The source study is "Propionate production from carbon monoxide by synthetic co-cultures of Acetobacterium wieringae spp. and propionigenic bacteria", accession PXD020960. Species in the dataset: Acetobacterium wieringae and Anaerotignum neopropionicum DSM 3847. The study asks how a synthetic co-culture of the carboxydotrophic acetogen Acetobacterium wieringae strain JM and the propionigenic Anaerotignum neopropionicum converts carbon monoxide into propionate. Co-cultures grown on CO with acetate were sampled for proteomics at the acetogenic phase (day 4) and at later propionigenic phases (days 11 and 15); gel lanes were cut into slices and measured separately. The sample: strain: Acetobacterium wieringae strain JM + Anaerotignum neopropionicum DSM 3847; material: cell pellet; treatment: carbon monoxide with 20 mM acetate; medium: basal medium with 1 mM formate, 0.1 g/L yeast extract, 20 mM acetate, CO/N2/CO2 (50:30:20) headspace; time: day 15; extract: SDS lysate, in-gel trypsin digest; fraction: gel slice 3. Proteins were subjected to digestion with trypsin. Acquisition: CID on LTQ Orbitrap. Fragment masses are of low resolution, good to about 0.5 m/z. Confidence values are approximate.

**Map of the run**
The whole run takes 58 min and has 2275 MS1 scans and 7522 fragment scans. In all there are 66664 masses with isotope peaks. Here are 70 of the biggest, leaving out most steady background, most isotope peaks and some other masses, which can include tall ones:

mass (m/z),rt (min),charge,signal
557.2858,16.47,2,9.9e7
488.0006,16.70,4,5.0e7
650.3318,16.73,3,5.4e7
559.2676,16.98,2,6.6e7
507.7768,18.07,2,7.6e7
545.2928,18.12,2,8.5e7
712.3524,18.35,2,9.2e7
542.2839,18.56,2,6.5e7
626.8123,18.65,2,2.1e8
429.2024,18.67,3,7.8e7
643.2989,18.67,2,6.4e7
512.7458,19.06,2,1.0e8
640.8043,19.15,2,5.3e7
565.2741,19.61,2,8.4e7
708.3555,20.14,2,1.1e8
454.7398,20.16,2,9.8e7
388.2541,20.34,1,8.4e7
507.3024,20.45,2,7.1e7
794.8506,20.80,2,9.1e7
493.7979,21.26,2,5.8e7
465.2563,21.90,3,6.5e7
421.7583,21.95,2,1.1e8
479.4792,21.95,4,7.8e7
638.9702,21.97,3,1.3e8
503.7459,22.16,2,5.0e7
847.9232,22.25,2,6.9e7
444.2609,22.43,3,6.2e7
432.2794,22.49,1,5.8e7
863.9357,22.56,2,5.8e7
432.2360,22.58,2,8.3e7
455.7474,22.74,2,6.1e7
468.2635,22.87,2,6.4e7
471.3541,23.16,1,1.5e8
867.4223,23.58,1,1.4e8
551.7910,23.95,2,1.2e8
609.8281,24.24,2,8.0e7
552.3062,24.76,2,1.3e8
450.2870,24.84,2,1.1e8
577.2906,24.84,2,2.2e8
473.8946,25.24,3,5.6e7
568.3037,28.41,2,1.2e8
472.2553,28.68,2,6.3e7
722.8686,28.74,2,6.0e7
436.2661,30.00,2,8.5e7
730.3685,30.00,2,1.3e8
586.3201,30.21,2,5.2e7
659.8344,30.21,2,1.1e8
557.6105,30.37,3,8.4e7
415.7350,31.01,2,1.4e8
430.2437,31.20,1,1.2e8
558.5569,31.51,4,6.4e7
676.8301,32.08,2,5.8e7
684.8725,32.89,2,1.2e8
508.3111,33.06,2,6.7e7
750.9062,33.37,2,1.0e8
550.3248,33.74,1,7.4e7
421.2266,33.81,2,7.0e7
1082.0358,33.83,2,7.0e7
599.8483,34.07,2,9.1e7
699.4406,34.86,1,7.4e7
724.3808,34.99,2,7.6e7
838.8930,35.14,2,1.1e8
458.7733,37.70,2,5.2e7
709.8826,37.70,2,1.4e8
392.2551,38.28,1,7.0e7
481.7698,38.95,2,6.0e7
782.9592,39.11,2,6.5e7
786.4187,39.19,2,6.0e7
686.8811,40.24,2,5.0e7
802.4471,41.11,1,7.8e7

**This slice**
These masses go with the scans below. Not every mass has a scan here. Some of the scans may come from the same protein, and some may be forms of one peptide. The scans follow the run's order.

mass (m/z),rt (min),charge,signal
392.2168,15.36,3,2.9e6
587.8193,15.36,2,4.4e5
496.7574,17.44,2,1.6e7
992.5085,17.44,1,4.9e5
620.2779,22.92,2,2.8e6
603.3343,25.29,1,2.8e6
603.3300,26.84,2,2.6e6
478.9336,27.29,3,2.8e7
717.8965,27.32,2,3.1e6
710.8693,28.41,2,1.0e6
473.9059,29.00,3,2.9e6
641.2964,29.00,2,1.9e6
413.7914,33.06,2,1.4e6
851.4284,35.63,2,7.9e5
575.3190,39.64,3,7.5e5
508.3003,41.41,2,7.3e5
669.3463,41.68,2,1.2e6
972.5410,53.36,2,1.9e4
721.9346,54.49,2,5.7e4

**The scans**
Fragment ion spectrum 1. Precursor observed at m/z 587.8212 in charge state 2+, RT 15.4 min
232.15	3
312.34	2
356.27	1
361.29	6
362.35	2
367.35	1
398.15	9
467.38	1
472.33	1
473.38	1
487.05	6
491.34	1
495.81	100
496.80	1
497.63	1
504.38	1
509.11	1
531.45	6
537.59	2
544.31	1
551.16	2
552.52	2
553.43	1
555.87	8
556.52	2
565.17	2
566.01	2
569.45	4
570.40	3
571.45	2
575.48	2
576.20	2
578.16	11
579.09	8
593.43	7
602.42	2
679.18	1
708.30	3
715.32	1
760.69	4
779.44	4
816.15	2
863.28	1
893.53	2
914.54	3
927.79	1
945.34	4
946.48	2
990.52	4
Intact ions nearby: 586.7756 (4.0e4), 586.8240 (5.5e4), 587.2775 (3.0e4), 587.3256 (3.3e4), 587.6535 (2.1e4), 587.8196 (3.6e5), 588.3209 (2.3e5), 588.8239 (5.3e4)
Top candidate: IAPNADPAIHR
Estimated confidence: 99%
Protein: Uncharacterized protein (ACWI_06640, A0A1F2PMJ3, Acetobacterium wieringae)
Peak annotations: 495.81 y(9)^2, 531.45 y(10)^2, 593.43 y(5), 708.30 y(6), 779.44 y(7), 990.52 y(9)

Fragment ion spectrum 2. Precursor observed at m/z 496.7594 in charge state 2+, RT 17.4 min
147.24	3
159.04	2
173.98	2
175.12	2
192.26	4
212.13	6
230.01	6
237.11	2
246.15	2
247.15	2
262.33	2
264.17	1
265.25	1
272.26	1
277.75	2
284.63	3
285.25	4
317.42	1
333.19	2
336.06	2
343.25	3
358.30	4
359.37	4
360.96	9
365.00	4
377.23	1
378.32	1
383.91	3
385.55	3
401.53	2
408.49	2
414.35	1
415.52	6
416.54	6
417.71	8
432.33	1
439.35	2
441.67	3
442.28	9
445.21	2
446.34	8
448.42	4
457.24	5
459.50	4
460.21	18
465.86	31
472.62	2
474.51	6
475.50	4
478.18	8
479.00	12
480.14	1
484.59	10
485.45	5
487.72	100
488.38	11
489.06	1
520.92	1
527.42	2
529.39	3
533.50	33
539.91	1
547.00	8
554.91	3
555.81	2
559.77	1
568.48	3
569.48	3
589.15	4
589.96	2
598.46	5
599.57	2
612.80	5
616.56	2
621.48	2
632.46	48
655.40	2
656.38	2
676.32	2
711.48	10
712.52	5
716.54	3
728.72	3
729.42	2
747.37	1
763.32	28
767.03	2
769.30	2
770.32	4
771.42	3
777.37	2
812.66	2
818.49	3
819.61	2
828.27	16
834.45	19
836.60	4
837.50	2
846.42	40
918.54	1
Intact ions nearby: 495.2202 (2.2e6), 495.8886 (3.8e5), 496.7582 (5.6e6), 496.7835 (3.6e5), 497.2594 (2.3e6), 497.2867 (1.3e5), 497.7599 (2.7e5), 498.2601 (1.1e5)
Top candidate: GTAMVSEAVK
Estimated confidence: 99%
Protein: Uncharacterized protein (ACWI_06640, A0A1F2PMJ3, Acetobacterium wieringae)
Peak annotations: 147.24 y(1), 212.13 b(3)-18, 230.01 b(3), 333.19 a(4), 343.25 b(4)-18, 360.96 b(4), 417.71 y(8)^2, 442.28 b(5)-18, 446.34 y(4), 460.21 b(5), 487.72 precursor-18^2, 529.39 b(6)-18, 533.50 y(5), 632.46 y(6), 676.32 b(7), 763.32 y(7), 828.27 b(9)-18, 834.45 y(8), 846.42 b(9)

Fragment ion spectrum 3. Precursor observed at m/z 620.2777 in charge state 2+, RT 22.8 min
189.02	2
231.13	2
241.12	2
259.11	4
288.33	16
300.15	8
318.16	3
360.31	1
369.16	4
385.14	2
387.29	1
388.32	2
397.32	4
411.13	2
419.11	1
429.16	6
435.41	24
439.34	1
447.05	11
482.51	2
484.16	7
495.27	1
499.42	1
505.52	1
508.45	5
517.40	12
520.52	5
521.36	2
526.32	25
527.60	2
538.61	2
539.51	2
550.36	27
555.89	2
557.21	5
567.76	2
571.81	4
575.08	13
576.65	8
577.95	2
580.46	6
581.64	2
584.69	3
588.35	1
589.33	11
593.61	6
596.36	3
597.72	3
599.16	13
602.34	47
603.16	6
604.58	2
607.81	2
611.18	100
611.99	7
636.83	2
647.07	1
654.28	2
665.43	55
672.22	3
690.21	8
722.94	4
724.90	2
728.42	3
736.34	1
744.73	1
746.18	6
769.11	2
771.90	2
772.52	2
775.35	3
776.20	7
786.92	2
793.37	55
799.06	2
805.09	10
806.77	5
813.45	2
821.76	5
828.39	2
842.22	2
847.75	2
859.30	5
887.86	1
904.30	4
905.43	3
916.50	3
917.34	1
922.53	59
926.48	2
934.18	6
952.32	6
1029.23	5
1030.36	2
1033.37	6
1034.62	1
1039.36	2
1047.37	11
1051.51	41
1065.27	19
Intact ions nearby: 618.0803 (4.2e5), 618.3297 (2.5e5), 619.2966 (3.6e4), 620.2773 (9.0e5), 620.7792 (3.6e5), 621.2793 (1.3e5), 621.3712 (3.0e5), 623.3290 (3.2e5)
Top candidate: STEEQDDFIR
Estimated confidence: 99%
Protein: DUF1836 domain-containing protein (CLNEO_11690, A0A136WF74, Anaerotignum neopropionicum)
Peak annotations: 189.02 b(2), 288.33 y(2), 300.15 b(3)-18, 318.16 b(3), 429.16 b(4)-18, 435.41 y(3), 447.05 b(4), 517.40 y(8)-18^2, 526.32 y(8)^2, 550.36 y(4), 557.21 b(5)-18, 575.08 b(5), 611.18 precursor-18^2, 665.43 y(5), 672.22 b(6)-18, 690.21 b(6), 775.35 y(6)-18, 793.37 y(6), 805.09 b(7), 922.53 y(7), 952.32 b(8), 1033.37 y(8)-18, 1047.37 b(9)-18, 1051.51 y(8), 1065.27 b(9)

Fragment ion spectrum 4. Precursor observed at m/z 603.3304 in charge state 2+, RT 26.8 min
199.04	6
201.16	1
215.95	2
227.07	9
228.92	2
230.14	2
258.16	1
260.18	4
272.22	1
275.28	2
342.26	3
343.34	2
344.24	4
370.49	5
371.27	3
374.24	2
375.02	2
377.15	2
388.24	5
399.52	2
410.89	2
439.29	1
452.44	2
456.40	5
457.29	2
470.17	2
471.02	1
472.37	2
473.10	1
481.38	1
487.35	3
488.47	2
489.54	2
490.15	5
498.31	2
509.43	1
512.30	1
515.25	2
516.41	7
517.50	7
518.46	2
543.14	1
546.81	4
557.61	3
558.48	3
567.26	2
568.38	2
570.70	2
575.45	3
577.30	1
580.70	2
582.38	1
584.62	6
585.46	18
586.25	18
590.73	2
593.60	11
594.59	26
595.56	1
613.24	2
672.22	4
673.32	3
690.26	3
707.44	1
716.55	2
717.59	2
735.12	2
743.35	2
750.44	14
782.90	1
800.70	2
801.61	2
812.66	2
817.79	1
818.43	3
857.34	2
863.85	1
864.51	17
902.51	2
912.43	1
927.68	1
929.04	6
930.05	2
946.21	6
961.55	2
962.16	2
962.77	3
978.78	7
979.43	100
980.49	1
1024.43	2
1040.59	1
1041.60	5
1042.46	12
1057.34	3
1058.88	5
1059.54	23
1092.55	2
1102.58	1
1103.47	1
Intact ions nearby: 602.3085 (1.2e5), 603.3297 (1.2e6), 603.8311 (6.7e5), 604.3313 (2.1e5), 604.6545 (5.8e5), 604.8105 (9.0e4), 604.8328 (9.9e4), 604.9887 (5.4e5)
Top candidate: IIDNFSQQIK
Estimated confidence: 99%
Protein: DUF1836 domain-containing protein (CLNEO_11690, A0A136WF74, Anaerotignum neopropionicum)
Peak annotations: 199.04 a(2), 227.07 b(2), 260.18 y(2), 342.26 b(3), 388.24 y(3), 456.40 b(4), 457.29 b(4) 13C, 516.41 y(4), 546.81 y(9)^2, 585.46 b(5)-18 or y(5)-18, 586.25 b(5)-17 or y(5)-17, 594.59 precursor-18^2, 672.22 b(6)-18, 690.26 b(6), 750.44 y(6), 818.43 b(7), 864.51 y(7), 979.43 y(8), 980.49 y(8) 13C, 1041.60 b(9)-18, 1042.46 b(9)-17, 1059.54 b(9), 1092.55 y(9)

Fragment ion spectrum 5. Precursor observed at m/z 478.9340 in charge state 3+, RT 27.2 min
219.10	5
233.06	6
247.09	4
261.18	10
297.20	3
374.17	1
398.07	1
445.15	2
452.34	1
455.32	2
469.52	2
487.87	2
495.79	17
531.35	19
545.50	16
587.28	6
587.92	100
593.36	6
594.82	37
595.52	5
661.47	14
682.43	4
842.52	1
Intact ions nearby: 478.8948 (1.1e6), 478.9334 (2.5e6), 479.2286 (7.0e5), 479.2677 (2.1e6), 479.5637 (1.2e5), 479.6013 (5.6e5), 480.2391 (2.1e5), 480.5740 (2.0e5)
Compared with scan 1, this peptide measures about 260.15 Da heavier. Shared peaks include that scan's y(5), y(9)^2 and y(10)^2.
Top candidate: IFIAPNADPAIHR
Estimated confidence: 90%
Protein: Uncharacterized protein (ACWI_06640, A0A1F2PMJ3, Acetobacterium wieringae)
Peak annotations: 233.06 a(2), 261.18 b(2), 297.20 y(5)^2, 374.17 b(3), 445.15 b(4), 495.79 y(9)^2, 531.35 y(10)^2, 587.92 y(11)^2, 593.36 y(5), 661.47 y(12)^2, 842.52 b(8)

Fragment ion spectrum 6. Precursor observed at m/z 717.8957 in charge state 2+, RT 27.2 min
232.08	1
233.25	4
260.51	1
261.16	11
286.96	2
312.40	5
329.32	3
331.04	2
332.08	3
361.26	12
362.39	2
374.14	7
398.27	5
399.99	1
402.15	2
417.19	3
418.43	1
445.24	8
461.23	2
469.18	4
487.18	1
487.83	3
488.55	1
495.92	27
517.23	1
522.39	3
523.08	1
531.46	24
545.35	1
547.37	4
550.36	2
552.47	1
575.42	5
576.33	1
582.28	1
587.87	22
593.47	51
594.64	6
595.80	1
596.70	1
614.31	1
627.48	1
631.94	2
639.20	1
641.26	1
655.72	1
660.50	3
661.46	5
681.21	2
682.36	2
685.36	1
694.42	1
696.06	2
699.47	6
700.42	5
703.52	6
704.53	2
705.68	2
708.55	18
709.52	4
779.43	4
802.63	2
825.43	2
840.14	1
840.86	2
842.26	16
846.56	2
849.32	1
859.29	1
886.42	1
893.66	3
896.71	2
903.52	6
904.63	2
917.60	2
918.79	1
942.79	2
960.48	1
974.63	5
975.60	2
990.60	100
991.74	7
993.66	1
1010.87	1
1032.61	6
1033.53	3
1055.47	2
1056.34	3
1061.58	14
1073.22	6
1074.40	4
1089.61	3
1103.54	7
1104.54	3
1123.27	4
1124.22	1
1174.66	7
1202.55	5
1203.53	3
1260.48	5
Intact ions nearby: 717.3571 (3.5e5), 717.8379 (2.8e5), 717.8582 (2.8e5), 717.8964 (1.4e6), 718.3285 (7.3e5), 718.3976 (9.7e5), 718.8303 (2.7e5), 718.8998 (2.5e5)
Same neutral mass as scan 5, at another charge and at about the same time. Shared peaks include that scan's b(3), b(4), b(8), y(5), y(9)^2, y(10)^2, y(11)^2 and y(12)^2.
Top candidate: IFIAPNADPAIHR
Estimated confidence: 99%
Protein: Uncharacterized protein (ACWI_06640, A0A1F2PMJ3, Acetobacterium wieringae)
Peak annotations: 233.25 a(2), 261.16 b(2), 374.14 b(3), 417.19 a(4), 445.24 b(4), 495.92 y(9)^2, 531.46 y(10)^2, 575.42 y(5)-18, 587.87 y(11)^2, 593.47 y(5), 594.64 y(5) 13C, 661.46 y(12)^2, 708.55 y(6), 779.43 y(7), 825.43 b(8)-17, 842.26 b(8), 990.60 y(9), 991.74 y(9) 13C, 1061.58 y(10), 1174.66 y(11)

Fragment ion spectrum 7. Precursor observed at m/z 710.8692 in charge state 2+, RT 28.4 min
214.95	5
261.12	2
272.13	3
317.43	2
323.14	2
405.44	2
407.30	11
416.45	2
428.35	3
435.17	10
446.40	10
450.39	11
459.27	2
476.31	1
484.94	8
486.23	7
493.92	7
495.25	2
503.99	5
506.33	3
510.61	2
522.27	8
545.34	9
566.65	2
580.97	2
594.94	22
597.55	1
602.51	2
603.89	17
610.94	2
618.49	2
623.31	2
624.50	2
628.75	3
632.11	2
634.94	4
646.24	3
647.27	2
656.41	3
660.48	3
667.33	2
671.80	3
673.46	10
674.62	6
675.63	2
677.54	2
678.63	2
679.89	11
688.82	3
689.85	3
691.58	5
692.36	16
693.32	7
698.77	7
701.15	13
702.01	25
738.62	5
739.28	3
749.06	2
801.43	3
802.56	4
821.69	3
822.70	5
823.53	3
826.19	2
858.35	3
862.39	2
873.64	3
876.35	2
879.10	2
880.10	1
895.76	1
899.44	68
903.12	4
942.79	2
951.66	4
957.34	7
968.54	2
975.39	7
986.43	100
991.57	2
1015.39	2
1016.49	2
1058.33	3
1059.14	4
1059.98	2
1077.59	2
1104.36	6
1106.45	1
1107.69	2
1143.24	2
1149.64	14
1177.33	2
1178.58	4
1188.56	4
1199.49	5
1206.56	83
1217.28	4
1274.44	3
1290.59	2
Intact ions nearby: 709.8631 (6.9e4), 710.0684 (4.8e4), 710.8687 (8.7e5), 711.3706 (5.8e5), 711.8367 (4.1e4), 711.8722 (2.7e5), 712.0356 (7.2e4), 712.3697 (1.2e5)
Top candidate: TLGYSPQEVELGK
Estimated confidence: 99%
Protein: HD domain protein (CLNEO_18100, A0A136WE41, Anaerotignum neopropionicum)
Peak annotations: 272.13 b(3), 407.30 a(4), 435.17 b(4), 446.40 y(4), 450.39 y(8)^2, 484.94 y(9)-18^2, 522.27 b(5), 545.34 y(5), 594.94 y(11)-18^2, 603.89 y(11)^2, 656.41 y(6)-18, 702.01 precursor-18^2, 858.35 b(8)-18, 876.35 b(8), 899.44 y(8), 957.34 b(9)-18, 968.54 y(9)-18, 975.39 b(9), 986.43 y(9), 1104.36 b(10), 1149.64 y(10), 1188.56 y(11)-18, 1199.49 b(11)-18, 1206.56 y(11), 1274.44 b(12)

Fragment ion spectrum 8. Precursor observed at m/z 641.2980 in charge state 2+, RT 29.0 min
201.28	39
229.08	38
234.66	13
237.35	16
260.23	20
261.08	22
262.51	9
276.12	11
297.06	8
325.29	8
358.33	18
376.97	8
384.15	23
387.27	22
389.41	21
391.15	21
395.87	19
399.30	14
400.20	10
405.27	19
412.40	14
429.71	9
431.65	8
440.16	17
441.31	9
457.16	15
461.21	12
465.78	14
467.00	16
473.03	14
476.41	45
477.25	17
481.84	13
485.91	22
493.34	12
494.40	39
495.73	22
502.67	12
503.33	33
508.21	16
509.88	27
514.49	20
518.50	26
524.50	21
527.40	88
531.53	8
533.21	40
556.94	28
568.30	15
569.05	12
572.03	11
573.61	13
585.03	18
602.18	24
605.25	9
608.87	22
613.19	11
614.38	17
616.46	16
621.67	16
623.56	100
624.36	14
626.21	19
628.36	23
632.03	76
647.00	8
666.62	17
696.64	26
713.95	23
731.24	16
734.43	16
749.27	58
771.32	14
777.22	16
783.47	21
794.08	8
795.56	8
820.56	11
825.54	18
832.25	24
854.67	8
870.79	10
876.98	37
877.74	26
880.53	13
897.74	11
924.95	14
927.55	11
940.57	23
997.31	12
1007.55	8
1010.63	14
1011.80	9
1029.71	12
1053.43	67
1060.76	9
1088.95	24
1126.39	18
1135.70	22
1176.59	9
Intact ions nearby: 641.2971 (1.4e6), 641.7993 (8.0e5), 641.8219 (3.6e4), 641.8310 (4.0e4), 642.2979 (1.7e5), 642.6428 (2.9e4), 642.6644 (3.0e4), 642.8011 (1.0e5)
Top candidate: DILDEYQEEK
Estimated confidence: 99%
Protein: DUF1836 domain-containing protein (CLNEO_11690, A0A136WF74, Anaerotignum neopropionicum)
Peak annotations: 201.28 a(2), 229.08 b(2), 276.12 y(2), 325.29 b(3)-17, 405.27 y(3), 457.16 b(4), 527.40 y(8)^2, 533.21 y(4), 568.30 b(5)-18, 632.03 precursor-18^2, 731.24 b(6)-18, 749.27 b(6), 1053.43 y(8)

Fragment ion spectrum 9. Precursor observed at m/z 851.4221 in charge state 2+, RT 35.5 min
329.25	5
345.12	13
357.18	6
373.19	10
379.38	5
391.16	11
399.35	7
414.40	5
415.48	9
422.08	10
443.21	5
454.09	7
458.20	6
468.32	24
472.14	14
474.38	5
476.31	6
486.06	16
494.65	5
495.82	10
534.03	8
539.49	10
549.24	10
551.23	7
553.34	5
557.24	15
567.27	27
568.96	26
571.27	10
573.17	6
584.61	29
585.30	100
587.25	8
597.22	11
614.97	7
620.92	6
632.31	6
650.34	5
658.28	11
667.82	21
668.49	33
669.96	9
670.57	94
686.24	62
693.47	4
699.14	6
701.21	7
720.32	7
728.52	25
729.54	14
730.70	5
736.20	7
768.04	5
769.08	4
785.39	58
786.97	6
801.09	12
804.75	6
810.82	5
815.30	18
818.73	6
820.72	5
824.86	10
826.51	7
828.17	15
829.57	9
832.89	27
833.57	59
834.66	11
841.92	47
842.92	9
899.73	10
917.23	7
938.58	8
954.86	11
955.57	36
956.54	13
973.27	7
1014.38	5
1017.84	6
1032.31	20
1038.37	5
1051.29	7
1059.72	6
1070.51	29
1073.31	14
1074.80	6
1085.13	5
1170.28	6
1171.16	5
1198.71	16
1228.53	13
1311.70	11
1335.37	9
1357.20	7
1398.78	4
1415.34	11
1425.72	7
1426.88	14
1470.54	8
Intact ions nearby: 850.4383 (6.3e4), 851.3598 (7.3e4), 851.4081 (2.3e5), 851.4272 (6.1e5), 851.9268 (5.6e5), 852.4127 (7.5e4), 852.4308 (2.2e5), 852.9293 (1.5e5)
Top candidate: FQDIQDVADPVELGR
Estimated confidence: 99%
Protein: Imidazole glycerol phosphate synthase subunit HisF (hisF, A0ABY6HAH6, Acetobacterium wieringae)
Peak annotations: 345.12 y(3), 373.19 b(3)-18, 391.16 b(3), 474.38 y(4), 476.31 a(4), 573.17 y(5), 632.31 b(5), 670.57 y(6), 785.39 y(7), 841.92 precursor-18^2, 938.58 y(9)-17, 955.57 y(9), 956.54 y(9) 13C, 1014.38 b(9)-18, 1032.31 b(9), 1070.51 y(10), 1198.71 y(11), 1228.53 b(11), 1311.70 y(12), 1426.88 y(13)

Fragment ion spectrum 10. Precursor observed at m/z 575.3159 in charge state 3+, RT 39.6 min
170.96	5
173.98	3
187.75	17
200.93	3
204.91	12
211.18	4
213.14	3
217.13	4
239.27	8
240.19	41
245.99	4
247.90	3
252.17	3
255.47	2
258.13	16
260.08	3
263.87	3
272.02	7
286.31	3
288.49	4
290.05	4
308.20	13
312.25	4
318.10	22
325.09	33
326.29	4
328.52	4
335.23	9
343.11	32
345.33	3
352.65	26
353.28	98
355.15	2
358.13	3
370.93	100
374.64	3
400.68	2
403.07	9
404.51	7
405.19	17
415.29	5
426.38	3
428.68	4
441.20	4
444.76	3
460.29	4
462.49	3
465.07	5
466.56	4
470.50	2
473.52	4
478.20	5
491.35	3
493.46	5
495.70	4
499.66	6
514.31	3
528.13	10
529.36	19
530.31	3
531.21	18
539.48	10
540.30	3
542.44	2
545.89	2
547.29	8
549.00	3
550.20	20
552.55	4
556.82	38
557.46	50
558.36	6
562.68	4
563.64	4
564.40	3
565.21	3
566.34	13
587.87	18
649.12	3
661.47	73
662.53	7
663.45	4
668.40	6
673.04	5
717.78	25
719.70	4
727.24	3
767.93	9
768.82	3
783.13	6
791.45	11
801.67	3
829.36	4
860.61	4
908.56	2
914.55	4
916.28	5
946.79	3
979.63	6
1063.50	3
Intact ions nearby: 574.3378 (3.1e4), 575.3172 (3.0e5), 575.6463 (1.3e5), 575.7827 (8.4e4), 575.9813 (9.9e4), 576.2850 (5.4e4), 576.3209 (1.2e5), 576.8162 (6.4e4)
Against scan 5, this peptide measures about 289.15 Da heavier. Recurring here: that scan's y(10)^2, y(11)^2 and y(12)^2. Moved by the same mass: that scan's b(2) to 550.20 (b(5) here).
Top candidate: AAFIFIAPNADPAIHR
Estimated confidence: 99%
Protein: Uncharacterized protein (ACWI_06640, A0A1F2PMJ3, Acetobacterium wieringae)
Peak annotations: 290.05 b(3), 312.25 y(2), 403.07 b(4), 528.13 y(14)^3, 531.21 y(10)^2, 550.20 b(5), 557.46 b(11)-18^2, 566.34 b(11)^2, 587.87 y(11)^2, 661.47 y(12)^2, 717.78 y(13)^2, 791.45 y(14)^2

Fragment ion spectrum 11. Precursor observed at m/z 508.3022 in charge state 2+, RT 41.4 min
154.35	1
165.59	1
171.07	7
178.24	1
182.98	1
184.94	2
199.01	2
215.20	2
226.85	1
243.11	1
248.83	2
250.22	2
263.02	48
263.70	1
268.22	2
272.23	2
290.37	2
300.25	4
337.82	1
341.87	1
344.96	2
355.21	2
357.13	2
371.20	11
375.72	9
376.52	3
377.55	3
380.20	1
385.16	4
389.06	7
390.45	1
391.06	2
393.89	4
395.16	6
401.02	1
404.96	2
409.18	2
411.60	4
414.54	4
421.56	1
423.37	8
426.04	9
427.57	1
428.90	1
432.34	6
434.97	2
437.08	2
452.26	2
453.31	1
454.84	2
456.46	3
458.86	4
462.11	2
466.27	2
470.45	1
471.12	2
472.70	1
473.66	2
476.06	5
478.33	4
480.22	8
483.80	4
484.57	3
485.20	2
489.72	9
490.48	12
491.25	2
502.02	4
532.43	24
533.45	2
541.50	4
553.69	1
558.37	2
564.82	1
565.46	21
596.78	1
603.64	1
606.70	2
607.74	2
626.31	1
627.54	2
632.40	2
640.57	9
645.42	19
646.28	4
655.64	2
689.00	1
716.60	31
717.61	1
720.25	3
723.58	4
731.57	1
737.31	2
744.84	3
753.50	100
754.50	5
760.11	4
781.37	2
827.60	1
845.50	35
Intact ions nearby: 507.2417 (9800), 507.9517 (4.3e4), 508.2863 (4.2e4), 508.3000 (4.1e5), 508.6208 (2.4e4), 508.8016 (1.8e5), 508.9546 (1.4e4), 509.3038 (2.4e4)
Top candidate: VAEAIRIPF
Estimated confidence: 99%
Protein: Imidazole glycerol phosphate synthase subunit HisF (hisF, A0ABY6HAH6, Acetobacterium wieringae)
Peak annotations: 171.07 b(2), 263.02 y(2), 300.25 b(3), 371.20 b(4), 426.04 b(8)^2, 532.43 y(4), 533.45 y(4) 13C, 640.57 b(6), 645.42 y(5), 646.28 y(5) 13C, 716.60 y(6), 717.61 y(6) 13C, 753.50 b(7), 754.50 b(7) 13C, 845.50 y(7)

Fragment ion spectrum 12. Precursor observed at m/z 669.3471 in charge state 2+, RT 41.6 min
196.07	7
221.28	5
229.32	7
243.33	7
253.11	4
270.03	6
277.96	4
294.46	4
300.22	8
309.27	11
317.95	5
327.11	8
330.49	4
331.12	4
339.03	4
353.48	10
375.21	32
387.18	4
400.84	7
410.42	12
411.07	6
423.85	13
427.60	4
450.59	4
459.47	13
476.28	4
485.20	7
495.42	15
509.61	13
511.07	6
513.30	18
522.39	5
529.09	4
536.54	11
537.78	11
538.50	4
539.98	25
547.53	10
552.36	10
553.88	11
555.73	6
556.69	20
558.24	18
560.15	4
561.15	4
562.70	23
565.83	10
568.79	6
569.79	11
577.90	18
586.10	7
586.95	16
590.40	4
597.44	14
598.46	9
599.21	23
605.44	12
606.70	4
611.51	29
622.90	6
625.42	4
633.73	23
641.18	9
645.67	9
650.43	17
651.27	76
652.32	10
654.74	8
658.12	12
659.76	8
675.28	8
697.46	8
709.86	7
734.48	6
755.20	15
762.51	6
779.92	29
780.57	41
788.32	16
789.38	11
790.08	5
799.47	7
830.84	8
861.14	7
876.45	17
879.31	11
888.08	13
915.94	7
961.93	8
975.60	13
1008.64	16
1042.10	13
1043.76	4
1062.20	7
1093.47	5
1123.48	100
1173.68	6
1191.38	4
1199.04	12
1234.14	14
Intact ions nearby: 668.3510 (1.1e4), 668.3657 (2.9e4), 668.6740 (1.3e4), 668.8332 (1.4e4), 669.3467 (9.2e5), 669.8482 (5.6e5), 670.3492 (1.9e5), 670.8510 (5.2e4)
Top candidate: TIDEVLEYVEK
Estimated confidence: 99%
Protein: DegV domain-containing protein (CLNEO_12480, A0A136WFP2, Anaerotignum neopropionicum)
Peak annotations: 375.21 y(3), 558.24 b(5), 762.51 y(6)-18, 780.57 y(6), 879.31 y(7), 1008.64 y(8), 1123.48 y(9), 1173.68 b(10)-18

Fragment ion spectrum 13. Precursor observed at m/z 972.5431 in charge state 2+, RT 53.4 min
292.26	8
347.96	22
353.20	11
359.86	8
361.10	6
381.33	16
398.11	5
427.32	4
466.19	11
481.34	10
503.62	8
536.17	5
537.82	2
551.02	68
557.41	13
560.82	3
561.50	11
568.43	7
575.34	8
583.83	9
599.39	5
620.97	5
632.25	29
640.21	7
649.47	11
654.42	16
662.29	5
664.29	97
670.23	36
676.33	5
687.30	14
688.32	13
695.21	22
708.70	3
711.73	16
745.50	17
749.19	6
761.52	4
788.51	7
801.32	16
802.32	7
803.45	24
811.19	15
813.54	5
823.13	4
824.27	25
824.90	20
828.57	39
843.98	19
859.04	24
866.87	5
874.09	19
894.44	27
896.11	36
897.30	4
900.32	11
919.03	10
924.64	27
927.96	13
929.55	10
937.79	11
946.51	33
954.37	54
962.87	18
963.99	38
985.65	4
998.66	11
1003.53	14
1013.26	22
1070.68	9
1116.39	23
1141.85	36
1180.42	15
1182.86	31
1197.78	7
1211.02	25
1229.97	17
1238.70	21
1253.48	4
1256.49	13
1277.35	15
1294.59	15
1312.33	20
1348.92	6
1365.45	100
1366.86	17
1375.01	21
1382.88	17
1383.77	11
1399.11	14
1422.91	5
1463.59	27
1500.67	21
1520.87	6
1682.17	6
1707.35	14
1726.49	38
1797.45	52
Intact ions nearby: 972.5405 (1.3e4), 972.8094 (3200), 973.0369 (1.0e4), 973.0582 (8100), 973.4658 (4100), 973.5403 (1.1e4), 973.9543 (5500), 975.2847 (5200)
Top candidate: ELNSAVTLLEIEAPFVAK
Estimated confidence: 55%
Lower-ranked matches: anything else (45%)
Protein: Dihydroorotate dehydrogenase B (NAD(+)), electron transfer subunit (pyrK_1, A0A136WHC5, Anaerotignum neopropionicum), if the peptide is right
Peak annotations: 632.25 y(6), 687.30 a(7), 761.52 y(7), 811.19 b(8)-17, 828.57 b(8), 1003.53 y(9), 1116.39 y(10), 1294.59 b(12)-18, 1365.45 b(13)-18, 1463.59 b(14)-17, 1500.67 y(14), 1726.49 b(16)

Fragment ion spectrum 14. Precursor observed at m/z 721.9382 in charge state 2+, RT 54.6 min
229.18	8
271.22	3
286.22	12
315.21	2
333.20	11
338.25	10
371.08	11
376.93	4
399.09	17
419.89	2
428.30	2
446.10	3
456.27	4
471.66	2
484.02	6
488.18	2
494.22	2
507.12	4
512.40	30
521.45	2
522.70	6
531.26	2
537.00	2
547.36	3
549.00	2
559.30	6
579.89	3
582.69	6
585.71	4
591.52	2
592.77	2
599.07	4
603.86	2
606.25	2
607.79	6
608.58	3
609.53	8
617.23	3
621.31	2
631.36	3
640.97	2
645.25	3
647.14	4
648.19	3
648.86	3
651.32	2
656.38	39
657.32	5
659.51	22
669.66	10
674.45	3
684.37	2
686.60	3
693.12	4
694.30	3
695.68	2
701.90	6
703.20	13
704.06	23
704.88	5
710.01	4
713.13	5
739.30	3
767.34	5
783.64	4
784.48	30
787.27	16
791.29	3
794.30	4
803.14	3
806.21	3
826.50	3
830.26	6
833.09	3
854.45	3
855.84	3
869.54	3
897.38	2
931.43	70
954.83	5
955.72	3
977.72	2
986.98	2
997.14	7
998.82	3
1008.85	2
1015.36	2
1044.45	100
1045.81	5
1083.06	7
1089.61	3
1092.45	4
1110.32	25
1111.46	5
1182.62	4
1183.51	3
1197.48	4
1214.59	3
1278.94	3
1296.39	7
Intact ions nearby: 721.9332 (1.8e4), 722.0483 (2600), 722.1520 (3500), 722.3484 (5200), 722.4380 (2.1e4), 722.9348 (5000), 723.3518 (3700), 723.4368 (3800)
Top candidate: DIGILFQPILSVK
Estimated confidence: 99%
Protein: DUF1836 domain-containing protein (CLNEO_11690, A0A136WF74, Anaerotignum neopropionicum)
Peak annotations: 286.22 b(3), 333.20 y(3), 371.08 a(4), 399.09 b(4), 446.10 y(4), 494.22 b(5)-18, 512.40 b(5), 559.30 y(5), 656.38 y(6), 657.32 y(6) 13C, 659.51 b(6), 767.34 y(7)-17, 784.48 y(7), 787.27 b(7), 931.43 y(8), 1044.45 y(9), 1110.32 b(10), 1111.46 b(10) 13C, 1214.59 y(11)

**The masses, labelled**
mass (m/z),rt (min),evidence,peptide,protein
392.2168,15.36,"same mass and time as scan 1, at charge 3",IAPNADPAIHR,Uncharacterized protein (A0A1F2PMJ3)
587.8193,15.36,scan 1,IAPNADPAIHR,Uncharacterized protein (A0A1F2PMJ3)
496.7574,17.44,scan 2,GTAMVSEAVK,Uncharacterized protein (A0A1F2PMJ3)
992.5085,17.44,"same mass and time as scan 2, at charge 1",GTAMVSEAVK,Uncharacterized protein (A0A1F2PMJ3)
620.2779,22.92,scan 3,STEEQDDFIR,DUF1836 domain-containing protein (A0A136WF74)
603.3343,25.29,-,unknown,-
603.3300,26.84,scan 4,IIDNFSQQIK,DUF1836 domain-containing protein (A0A136WF74)
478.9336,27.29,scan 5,IFIAPNADPAIHR,Uncharacterized protein (A0A1F2PMJ3)
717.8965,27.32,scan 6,IFIAPNADPAIHR,Uncharacterized protein (A0A1F2PMJ3)
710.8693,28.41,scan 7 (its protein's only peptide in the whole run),TLGYSPQEVELGK,HD domain protein (A0A136WE41) (rests on one peptide)
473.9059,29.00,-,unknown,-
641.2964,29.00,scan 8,DILDEYQEEK,DUF1836 domain-containing protein (A0A136WF74)
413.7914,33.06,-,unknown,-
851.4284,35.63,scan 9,FQDIQDVADPVELGR,hisF
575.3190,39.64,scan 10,AAFIFIAPNADPAIHR,Uncharacterized protein (A0A1F2PMJ3)
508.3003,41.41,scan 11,VAEAIRIPF,hisF
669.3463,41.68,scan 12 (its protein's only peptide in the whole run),TIDEVLEYVEK,DegV domain-containing protein (A0A136WFP2) (rests on one peptide)
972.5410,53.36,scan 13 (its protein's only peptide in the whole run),ELNSAVTLLEIEAPFVAK (uncertain),"Dihydroorotate dehydrogenase B (NAD(+)), electron transfer subunit (A0A136WHC5), if the peptide is right (rests on one peptide)"
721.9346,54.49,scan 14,DIGILFQPILSVK,DUF1836 domain-containing protein (A0A136WF74)

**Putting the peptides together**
- Scans 1, 2, 5, 6 and 10: 4 peptides of Uncharacterized protein (ACWI_06640, A0A1F2PMJ3, Acetobacterium wieringae). These scans cover residues 5-20 and 66-75 of its 100 residues.
- Scans 3, 4, 8 and 14: 4 peptides of DUF1836 domain-containing protein (CLNEO_11690, A0A136WF74, Anaerotignum neopropionicum). These scans cover residues 7-16, 100-122 and 155-164 of its 193 residues.
- Scans 9 and 11: 2 peptides of Imidazole glycerol phosphate synthase subunit HisF (hisF, A0ABY6HAH6, Acetobacterium wieringae). These scans cover residues 23-37 and 69-77 of its 252 residues.